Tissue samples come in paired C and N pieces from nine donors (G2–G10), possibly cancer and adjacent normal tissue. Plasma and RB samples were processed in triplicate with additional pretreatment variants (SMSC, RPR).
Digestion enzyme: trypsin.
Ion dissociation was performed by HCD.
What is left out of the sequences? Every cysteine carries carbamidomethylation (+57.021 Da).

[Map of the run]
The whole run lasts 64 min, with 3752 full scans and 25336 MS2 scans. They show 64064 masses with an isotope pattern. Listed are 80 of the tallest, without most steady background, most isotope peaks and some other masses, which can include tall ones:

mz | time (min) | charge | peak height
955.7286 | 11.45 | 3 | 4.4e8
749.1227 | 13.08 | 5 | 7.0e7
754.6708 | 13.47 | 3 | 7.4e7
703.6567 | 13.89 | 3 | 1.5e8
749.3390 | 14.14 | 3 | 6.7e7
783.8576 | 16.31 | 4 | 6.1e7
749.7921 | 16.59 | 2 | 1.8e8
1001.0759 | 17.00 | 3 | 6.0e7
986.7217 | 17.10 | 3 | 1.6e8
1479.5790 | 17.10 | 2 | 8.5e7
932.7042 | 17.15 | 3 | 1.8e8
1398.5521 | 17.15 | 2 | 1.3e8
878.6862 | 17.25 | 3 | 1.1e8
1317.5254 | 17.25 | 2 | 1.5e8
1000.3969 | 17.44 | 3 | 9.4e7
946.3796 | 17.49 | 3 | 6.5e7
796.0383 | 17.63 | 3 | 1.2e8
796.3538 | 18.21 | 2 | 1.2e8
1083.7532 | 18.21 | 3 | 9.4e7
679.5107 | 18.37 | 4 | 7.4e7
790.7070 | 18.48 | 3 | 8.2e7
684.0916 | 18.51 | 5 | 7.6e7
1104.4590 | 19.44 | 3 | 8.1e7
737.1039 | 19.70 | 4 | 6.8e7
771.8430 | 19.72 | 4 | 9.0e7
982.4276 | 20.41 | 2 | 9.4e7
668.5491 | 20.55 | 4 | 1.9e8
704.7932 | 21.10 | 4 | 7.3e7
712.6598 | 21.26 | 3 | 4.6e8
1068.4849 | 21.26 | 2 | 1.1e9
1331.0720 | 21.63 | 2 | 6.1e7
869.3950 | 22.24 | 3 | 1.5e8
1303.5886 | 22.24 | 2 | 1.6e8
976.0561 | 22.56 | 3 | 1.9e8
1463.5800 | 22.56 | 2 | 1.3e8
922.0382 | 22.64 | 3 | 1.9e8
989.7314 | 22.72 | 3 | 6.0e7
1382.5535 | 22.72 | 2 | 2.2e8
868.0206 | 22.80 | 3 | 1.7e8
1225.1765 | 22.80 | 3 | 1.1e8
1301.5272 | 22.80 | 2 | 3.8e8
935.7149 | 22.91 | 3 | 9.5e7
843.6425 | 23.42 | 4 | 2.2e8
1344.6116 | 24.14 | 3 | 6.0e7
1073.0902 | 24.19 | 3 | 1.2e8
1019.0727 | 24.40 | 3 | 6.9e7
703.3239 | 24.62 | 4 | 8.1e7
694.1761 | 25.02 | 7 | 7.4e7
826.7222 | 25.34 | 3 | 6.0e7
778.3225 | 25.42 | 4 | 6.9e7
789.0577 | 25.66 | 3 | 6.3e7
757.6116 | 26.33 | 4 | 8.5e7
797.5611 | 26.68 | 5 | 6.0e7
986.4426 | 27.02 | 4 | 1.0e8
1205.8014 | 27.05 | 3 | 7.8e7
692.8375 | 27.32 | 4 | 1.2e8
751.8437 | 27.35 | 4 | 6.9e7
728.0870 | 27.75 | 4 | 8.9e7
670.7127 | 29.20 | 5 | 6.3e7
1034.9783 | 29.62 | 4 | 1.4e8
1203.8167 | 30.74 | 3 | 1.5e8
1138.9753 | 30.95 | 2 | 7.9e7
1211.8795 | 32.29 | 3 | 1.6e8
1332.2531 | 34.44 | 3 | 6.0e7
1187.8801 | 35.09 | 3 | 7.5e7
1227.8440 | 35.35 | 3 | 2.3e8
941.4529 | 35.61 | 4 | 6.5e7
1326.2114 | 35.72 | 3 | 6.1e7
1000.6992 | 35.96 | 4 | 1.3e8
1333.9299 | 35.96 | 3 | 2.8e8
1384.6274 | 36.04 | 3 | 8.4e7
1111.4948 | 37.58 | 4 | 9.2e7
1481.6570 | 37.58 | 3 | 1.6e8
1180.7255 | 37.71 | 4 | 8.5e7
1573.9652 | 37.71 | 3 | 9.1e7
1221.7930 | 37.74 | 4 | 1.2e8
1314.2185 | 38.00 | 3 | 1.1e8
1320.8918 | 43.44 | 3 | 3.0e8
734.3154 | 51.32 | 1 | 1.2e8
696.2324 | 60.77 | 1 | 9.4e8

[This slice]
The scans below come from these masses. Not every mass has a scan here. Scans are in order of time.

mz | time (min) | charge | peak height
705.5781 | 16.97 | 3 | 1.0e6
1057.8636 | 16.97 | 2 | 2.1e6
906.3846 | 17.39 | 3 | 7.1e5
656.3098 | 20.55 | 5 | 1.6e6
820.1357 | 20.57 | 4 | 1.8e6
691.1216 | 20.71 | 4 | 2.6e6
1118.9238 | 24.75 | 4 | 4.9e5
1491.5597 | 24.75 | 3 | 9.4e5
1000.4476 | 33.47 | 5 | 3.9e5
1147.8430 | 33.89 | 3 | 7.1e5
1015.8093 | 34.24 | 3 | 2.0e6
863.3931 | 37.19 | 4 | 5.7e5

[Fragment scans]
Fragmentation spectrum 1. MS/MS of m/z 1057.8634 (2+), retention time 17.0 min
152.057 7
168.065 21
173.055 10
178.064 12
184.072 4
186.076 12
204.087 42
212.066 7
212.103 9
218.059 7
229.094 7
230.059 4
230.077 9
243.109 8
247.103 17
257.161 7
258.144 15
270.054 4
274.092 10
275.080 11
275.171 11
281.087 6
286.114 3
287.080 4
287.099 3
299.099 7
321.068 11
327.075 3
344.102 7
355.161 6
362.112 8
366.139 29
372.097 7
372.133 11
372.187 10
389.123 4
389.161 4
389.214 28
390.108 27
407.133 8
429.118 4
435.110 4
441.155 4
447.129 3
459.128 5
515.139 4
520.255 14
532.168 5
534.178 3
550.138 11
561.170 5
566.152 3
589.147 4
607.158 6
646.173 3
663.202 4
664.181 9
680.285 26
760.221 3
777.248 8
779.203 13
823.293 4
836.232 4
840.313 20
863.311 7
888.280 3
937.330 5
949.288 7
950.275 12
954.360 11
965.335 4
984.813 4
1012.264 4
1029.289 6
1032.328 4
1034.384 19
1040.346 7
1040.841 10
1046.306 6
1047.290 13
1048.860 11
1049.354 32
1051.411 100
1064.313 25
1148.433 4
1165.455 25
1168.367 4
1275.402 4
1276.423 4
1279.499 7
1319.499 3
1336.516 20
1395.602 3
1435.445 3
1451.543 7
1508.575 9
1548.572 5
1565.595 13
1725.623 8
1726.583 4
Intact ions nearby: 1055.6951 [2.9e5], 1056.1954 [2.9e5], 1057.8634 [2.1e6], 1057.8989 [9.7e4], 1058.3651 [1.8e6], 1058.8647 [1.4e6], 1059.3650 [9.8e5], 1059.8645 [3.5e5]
Peptide: DGGCCGGDGNNPNCCMNQK (prob. 0.99)
Annotated peaks: 173.06 b2; 212.07 b3-H2O; 212.10 internal-NP; 218.06 internal-GC; 229.09 internal-NN; 230.08 b3; 243.11 internal-NQ; 257.16 y2-H2O; 258.14 y2-NH3; 275.08 internal-NC; 275.17 y2; 286.11 internal-GNN; 287.10 internal-DGN; 321.07 internal-CC; 362.11 a4; 372.10 b4-H2O; 372.13 internal-PNC; 372.19 y3-NH3; 389.21 y3; 390.11 b4; 435.11 internal-NCC; 520.26 y4; 534.18 internal-CMNQ; 550.14 b5; 566.15 internal-NCCM; 589.15 b6-H2O; 607.16 b6; 646.17 b7-H2O; 663.20 internal-PNCCM; 664.18 b7; 680.29 y5; 777.25 internal-PNCCMN; 779.20 b8; 823.29 y6-NH3; 836.23 b9; 840.31 y6; 863.31 y15^2; 937.33 y7-NH3; 950.28 b10; 954.36 y7; 1034.38 y8-NH3; 1046.31 b11-H2O; 1047.29 b11-NH3; 1048.86 p-H2O^2; 1049.35 p-NH3^2; 1051.41 y8; 1064.31 b11; 1148.43 y9-NH3; 1165.46 y9; 1275.40 b13; 1279.50 y10; 1319.50 y11-NH3; 1336.52 y11; 1435.45 b14; 1451.54 y12; 1508.58 y13; 1548.57 y14-NH3; 1565.60 y14; 1725.62 y15

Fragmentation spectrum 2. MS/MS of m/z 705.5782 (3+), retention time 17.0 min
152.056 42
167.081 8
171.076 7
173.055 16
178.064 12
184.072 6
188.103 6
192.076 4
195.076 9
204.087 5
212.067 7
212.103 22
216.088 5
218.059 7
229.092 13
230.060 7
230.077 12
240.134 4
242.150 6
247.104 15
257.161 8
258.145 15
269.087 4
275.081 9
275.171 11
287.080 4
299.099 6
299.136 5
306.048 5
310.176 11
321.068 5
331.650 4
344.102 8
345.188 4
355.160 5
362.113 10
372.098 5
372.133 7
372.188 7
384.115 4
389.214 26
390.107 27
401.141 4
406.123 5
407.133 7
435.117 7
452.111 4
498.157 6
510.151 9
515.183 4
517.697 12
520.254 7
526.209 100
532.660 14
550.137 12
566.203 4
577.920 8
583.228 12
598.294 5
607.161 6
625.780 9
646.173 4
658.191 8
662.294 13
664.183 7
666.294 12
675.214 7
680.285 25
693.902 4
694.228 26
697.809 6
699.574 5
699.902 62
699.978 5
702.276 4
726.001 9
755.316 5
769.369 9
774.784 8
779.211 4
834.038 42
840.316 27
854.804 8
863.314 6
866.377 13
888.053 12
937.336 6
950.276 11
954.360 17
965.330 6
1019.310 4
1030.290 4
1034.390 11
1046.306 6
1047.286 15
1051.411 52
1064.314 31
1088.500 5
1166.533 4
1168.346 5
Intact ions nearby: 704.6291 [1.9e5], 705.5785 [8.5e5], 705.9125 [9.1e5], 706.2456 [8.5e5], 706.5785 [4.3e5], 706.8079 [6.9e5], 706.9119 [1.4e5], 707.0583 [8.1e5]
Same neutral mass as scan 1, at another charge and at about the same time. The peaks in common include that scan's y2, y3, y4, y5, y6, y7, y8 and y15^2.
Peptide: DGGCCGGDGNNPNCCMNQK (prob. 0.99)
Annotated peaks: 173.06 b2; 212.07 b3-H2O; 212.10 internal-NP; 218.06 internal-GC; 229.09 internal-NN; 230.08 b3; 257.16 y2-H2O; 258.15 y2-NH3; 275.08 internal-NC; 275.17 y2; 321.07 internal-CC; 362.11 a4; 372.10 b4-H2O; 372.13 internal-PNC; 372.19 y3-NH3; 389.21 y3; 390.11 b4; 401.14 internal-DGNN; 406.12 internal-CMN; 452.11 internal-CCM; 517.70 y8-NH3^2; 520.25 y4; 526.21 y8^2; 550.14 b5; 583.23 y9^2; 607.16 b6; 646.17 b7-H2O; 664.18 b7; 680.29 y5; 699.57 p-H2O^3; 699.90 p-NH3^3; 774.78 y14-NH3^2; 779.21 b8; 840.32 y6; 854.80 y15-NH3^2; 863.31 y15^2; 937.34 y7-NH3; 950.28 b10; 954.36 y7; 1034.39 y8-NH3; 1046.31 b11-H2O; 1047.29 b11-NH3; 1051.41 y8; 1064.31 b11

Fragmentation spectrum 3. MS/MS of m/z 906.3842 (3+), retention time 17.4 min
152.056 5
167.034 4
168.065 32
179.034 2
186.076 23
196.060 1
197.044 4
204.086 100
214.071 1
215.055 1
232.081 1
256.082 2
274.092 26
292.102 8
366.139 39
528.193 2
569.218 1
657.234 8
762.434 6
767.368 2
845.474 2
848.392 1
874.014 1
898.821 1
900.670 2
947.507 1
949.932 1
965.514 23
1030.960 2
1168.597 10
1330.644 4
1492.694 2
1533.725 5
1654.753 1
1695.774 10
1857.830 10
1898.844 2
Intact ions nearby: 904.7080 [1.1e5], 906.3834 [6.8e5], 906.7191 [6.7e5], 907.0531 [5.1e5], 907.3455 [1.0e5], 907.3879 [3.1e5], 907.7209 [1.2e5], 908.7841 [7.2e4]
Peptide: no confident match

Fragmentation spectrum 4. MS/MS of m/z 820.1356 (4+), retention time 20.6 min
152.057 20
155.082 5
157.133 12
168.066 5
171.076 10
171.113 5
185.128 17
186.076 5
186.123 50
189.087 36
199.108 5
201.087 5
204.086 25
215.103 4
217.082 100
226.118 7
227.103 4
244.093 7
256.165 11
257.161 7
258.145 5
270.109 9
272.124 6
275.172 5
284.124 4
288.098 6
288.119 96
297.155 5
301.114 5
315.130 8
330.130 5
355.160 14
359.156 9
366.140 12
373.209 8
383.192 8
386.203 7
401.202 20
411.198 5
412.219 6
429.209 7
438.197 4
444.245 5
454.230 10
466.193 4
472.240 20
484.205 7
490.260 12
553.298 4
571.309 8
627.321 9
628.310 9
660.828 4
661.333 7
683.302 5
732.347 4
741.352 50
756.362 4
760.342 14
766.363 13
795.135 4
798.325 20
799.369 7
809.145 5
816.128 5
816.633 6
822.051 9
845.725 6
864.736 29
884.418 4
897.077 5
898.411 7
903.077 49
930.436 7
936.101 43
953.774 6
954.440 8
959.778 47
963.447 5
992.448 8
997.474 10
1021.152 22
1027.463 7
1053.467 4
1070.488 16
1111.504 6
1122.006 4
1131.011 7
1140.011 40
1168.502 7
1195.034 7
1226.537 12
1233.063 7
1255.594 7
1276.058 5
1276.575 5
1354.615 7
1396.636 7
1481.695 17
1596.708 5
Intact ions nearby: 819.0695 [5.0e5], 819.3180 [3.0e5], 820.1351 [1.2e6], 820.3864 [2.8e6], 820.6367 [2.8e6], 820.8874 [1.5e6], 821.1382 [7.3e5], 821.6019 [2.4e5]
Peptide: SEALAVDGAGKPGAEEAQDPEGKGEQEHSQQK (prob. 0.99)
Annotated peaks: 155.08 internal-PG; 157.13 internal-AL-CO; 171.11 internal-AV; 185.13 internal-AL; 186.12 internal-GK; 189.09 a2; 199.11 internal-PE-CO; 201.09 internal-EA; 215.10 internal-VD; 217.08 b2; 226.12 internal-PGA; 227.10 internal-PE; 244.09 internal-QD; 256.17 internal-ALA; 257.16 y2-H2O; 258.15 y2-NH3; 270.11 b3-H2O; 272.12 internal-VDG; 275.17 y2; 284.12 internal-PEG; 288.12 b3; 301.11 internal-DGAG; 315.13 internal-AQD; 330.13 internal-AEE; 355.16 internal-PGAE; 373.21 a4; 383.19 b4-H2O; 386.20 y3-NH3; 401.20 b4; 412.22 internal-PEGK; 444.25 a5; 454.23 b5-H2O; 472.24 b5; 484.21 internal-PGAEE; 490.26 y4; 553.30 b6-H2O; 571.31 b6; 627.32 y5; 628.31 y11^2; 732.35 y13-H2O^2; 741.35 y13^2; 756.36 y6; 760.34 y21^3; 822.05 y23^3; 845.73 y24^3; 864.74 y25^3; 884.42 y7; 898.41 y16^2; 903.08 y26^3; 936.10 y27^3; 959.78 y28^3; 997.47 y29^3; 1021.15 y30^3; 1027.46 y18^2; 1053.47 y9-NH3; 1070.49 y9; 1131.01 y21-H2O^2; 1140.01 y21^2; 1255.59 y11; 1481.70 y13

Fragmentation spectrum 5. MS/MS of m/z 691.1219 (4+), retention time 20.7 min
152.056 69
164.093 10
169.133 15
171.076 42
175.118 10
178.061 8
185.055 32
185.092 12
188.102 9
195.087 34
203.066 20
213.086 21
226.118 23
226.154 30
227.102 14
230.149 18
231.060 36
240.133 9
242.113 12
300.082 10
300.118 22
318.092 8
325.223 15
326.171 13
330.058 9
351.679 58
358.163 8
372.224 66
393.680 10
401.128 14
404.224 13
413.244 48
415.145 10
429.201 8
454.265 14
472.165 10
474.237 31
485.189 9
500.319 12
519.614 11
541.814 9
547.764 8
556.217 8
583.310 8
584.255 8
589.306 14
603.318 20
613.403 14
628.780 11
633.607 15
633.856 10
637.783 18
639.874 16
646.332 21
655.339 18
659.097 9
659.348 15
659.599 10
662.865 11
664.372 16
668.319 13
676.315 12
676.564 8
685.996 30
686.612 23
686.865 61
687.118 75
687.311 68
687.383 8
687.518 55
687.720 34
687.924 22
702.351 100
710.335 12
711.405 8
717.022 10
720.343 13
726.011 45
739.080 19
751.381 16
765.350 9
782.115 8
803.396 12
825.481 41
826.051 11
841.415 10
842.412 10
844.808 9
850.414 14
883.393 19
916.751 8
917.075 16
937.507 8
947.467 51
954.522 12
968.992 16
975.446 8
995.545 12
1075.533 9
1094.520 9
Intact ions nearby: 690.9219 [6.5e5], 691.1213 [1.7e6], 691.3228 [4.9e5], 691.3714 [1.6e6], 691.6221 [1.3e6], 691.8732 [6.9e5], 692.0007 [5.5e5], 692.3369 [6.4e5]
Peptide: DDSTKPKPEEEVKPVKEPDIKPQK (prob. 0.99)
Annotated peaks: 203.07 a2; 231.06 b2; 300.08 b3-H2O; 318.09 b3; 325.22 internal-VKP; 326.17 internal-PDI; 358.16 internal-EEV; 372.22 y3; 401.13 b4-H2O; 413.24 y7^2; 454.27 internal-EVKP; 485.19 internal-PEEE; 500.32 y4; 541.81 y9^2; 584.26 internal-PEEEV; 603.32 b16^3; 613.40 y5; 628.78 b11^2; 633.61 y22^4; 633.86 y22^4 13C; 639.87 y11^2; 646.33 b17^3; 686.61 p-H2O^4; 686.87 p-NH3^4; 687.12 p-NH3^4 13C; 710.34 internal-PKPEEE; 711.41 y6-NH3; 717.02 b19^3; 739.08 y19^3; 825.48 y7; 954.52 y8; 968.99 b17^2; 995.55 y17^2

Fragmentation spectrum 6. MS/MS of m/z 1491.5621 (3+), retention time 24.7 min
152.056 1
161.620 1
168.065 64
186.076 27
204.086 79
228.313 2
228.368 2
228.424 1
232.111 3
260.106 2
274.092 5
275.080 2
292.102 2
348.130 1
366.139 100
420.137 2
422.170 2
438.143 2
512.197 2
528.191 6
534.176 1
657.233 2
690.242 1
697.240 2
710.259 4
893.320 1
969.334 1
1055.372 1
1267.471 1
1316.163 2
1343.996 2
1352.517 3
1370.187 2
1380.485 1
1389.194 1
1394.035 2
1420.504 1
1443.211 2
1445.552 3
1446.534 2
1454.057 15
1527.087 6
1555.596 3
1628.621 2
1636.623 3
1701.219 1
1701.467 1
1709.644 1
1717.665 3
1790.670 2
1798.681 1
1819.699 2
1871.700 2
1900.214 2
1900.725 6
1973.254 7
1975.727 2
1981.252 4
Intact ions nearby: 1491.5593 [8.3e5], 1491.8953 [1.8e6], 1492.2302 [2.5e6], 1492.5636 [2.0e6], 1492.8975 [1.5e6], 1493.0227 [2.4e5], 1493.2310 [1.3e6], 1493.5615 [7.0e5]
Peptide: CVCNYLGTVQEHCNGSDCQCDK, glycosylated (about 1769 Da of glycan, composition uncertain) (prob. 0.90)
Annotated peaks: 168.07 HexNAc-2H2O; 186.08 HexNAc-H2O; 204.09 HexNAc; 232.11 a2; 260.11 b2; 275.08 internal-CN; 366.14 HexHexNAc; 420.14 b3; 422.17 y3; 438.14 internal-CNY; 512.20 HexHexNAcFuc; 528.19 Hex2HexNAc; 534.18 b4; 697.24 b5; 710.26 y5; 969.33 y8; 1352.52 Y0^2; 1380.49 y11; 1454.06 Y1^2; 1527.09 Y1+Fuc^2; 1555.60 Y2^2; 1628.62 Y2+Fuc^2; 1636.62 Y3^2; 1717.67 b14-H2O; 1798.68 Y5^2; 1819.70 y15-H2O

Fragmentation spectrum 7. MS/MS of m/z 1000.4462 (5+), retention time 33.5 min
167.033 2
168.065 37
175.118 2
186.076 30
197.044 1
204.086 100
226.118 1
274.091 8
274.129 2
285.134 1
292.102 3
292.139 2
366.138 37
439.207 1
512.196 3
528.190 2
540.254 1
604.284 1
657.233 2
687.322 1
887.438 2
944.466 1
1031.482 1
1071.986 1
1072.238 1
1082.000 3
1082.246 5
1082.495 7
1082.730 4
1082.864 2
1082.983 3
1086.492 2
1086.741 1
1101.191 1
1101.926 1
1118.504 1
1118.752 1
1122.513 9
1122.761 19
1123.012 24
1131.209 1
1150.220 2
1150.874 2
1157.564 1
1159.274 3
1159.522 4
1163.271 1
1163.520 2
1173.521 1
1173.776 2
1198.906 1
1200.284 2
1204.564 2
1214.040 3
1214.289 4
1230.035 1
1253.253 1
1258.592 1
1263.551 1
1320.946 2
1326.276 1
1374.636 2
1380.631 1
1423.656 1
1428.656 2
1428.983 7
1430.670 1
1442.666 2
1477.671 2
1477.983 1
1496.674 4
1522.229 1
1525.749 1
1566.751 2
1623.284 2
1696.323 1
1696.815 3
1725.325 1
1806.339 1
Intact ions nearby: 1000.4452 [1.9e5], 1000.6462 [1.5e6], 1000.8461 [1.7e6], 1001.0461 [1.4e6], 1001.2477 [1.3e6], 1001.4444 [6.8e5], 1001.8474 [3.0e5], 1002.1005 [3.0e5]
Peptide: GPHFTFSLGSGSLQNDWEVSKINGTHAR plus an N-glycan near 1956 Da; its composition is open (prob. 0.90)
Annotated peaks: 168.07 HexNAc-2H2O; 175.12 y1; 186.08 HexNAc-H2O; 204.09 HexNAc; 274.13 b3-H2O; 285.13 internal-HF; 292.14 b3; 366.14 HexHexNAc; 439.21 b4; 512.20 HexHexNAcFuc; 528.19 Hex2HexNAc; 540.25 b5; 687.32 b6; 887.44 b8; 944.47 b9; 1031.48 b10; 1131.21 Y1+Fuc^3; 1150.22 Y2^3; 1198.91 Y2+Fuc^3; 1623.28 Y1^2

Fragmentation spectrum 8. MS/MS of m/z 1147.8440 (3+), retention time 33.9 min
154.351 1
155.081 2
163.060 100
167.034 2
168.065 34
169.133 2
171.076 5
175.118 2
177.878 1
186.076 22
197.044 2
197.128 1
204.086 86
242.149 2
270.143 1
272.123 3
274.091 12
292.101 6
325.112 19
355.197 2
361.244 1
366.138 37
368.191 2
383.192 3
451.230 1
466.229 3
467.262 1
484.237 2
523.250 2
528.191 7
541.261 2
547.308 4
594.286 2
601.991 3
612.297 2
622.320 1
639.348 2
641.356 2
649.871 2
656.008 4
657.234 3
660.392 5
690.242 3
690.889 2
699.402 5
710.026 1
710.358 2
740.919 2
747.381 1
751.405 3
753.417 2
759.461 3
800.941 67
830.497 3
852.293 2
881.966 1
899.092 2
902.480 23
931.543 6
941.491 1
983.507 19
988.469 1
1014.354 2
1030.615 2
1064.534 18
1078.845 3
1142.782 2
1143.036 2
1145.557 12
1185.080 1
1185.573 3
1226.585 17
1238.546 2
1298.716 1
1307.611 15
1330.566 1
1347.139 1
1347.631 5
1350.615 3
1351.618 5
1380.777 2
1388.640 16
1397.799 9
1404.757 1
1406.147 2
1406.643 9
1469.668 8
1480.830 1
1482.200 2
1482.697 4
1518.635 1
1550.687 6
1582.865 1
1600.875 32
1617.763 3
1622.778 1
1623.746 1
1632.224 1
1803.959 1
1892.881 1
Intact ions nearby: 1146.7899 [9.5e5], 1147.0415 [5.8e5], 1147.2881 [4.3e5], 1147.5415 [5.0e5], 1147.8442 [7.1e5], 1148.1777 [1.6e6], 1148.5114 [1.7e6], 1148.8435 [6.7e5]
Peptide: VPGN[Glycan:HexNAc4Hex4NeuAc2]VTAVLGETLK via the M+1 peak (prob. 0.90)
Annotated peaks: 155.08 internal-PG; 168.07 HexNAc-2H2O; 169.13 a2; 186.08 HexNAc-H2O; 197.13 b2; 204.09 HexNAc; 274.09 NeuAc-H2O; 292.10 NeuAc; 361.24 y3; 366.14 HexHexNAc; 368.19 b4; 467.26 b5; 528.19 Hex2HexNAc; 547.31 y5; 601.99 Y2^3; 622.32 b7-NH3; 639.35 b7; 641.36 y13-NH3^2; 649.87 y13^2; 656.01 Y3^3; 657.23 HexHexNAcNeuAc; 660.39 y6; 699.40 Y0^2; 710.03 Y4^3; 710.36 Y4^3 13C; 759.46 y7; 800.94 Y1^2; 830.50 y8; 902.48 Y2^2; 931.54 y9; 983.51 Y3^2; 1030.62 y10; 1064.53 Y4^2; 1145.56 Y5^2; 1397.80 Y0; 1600.88 Y1; 1803.96 Y2

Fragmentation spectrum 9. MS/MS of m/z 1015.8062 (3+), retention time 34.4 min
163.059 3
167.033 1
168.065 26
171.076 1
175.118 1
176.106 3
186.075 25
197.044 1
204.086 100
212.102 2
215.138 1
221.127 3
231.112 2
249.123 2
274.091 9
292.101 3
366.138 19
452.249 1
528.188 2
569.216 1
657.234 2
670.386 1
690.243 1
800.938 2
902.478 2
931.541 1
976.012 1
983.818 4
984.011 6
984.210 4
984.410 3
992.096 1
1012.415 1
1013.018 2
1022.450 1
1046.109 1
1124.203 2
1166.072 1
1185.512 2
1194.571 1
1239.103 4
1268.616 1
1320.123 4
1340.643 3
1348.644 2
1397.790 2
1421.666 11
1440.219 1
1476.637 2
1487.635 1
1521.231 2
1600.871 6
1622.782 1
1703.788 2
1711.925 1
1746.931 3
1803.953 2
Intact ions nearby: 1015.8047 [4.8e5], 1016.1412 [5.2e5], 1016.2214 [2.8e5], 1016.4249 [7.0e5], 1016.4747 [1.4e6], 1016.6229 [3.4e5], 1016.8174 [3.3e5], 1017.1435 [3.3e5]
Peptide: unknown

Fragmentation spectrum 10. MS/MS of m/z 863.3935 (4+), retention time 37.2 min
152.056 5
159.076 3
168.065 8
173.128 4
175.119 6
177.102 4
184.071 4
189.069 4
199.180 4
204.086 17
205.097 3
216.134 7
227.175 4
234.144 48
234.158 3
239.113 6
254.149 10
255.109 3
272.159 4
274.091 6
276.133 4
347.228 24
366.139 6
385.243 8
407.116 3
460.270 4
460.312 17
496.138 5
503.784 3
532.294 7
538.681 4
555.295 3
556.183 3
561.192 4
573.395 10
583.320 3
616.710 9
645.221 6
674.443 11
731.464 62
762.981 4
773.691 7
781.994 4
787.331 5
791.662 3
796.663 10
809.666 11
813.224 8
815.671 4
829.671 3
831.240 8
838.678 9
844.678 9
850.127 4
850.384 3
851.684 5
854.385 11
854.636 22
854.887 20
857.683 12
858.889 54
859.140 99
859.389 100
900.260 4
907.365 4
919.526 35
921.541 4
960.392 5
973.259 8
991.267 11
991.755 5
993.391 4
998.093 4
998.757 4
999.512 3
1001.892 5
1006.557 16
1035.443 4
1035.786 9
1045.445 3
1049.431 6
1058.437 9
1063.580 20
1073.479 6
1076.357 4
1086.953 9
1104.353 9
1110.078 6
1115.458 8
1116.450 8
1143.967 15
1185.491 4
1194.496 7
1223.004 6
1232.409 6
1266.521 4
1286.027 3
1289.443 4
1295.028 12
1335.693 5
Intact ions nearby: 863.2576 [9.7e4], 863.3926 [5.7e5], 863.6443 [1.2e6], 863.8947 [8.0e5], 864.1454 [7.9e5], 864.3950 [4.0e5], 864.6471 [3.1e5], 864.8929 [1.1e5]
Peptide: ECEHCDCLQGFQLTHSLGGGTGSGMGTLLISK (prob. 0.99)
Annotated peaks: 159.08 internal-GT; 177.10 internal-GF-CO; 189.07 internal-GM; 199.18 internal-LL-CO; 205.10 internal-GF; 216.13 y2-H2O; 227.18 internal-LL; 234.14 y2; 239.11 internal-TH; 254.15 internal-GTL-H2O; 272.16 internal-GTL; 276.13 internal-FQ; 347.23 y3; 385.24 internal-GTLL; 407.12 b6-H2O^2; 460.27 y9^2; 460.31 y4; 496.14 b7^2; 503.78 y10^2; 532.29 y11^2; 556.18 b4; 573.40 y5; 616.71 b9^2; 645.22 b10^2; 674.44 y6; 731.46 y7; 762.98 b20^3; 796.66 b21^3; 813.22 b6-H2O; 815.67 b22^3; 831.24 b6; 844.68 b23^3; 858.89 p-H2O^4; 859.14 p-NH3^4; 859.39 p-NH3^4 13C; 907.37 b25^3; 919.53 y9; 973.26 b7-H2O; 991.27 b7; 993.39 b16-NH3^2; 999.51 y21-NH3^2; 1001.89 b16^2; 1006.56 y10; 1035.44 b29^3; 1035.79 b29^3 13C; 1049.43 b17-H2O^2; 1058.44 b17^2; 1063.58 y11; 1076.36 a8; 1086.95 b18^2; 1104.35 b8; 1110.08 y23^2; 1115.46 b19^2; 1143.97 b20^2; 1185.49 b21-H2O^2; 1194.50 b21^2; 1223.00 b22^2; 1232.41 b9; 1266.52 b23^2; 1286.03 b24-H2O^2; 1289.44 b10; 1295.03 b24^2; 1335.69 y15

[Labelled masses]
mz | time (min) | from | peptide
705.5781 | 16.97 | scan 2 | DGGCCGGDGNNPNCCMNQK
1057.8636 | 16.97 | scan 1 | DGGCCGGDGNNPNCCMNQK
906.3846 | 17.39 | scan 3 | unknown
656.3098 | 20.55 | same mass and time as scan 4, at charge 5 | SEALAVDGAGKPGAEEAQDPEGKGEQEHSQQK
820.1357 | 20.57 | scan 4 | SEALAVDGAGKPGAEEAQDPEGKGEQEHSQQK
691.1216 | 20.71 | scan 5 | DDSTKPKPEEEVKPVKEPDIKPQK
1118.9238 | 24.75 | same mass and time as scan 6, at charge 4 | CVCNYLGTVQEHCNGSDCQCDK, glycosylated (about 1769 Da of glycan, composition uncertain)
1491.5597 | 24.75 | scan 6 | CVCNYLGTVQEHCNGSDCQCDK with an N-glycan of about 1769 Da, composition not settled
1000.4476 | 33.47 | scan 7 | GPHFTFSLGSGSLQNDWEVSKINGTHAR plus an N-glycan near 1956 Da; its composition is open
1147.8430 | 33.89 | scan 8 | VPGN[Glycan:HexNAc4Hex4NeuAc2]VTAVLGETLK via the M+1 peak
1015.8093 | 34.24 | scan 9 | unknown
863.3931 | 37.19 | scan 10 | ECEHCDCLQGFQLTHSLGGGTGSGMGTLLISK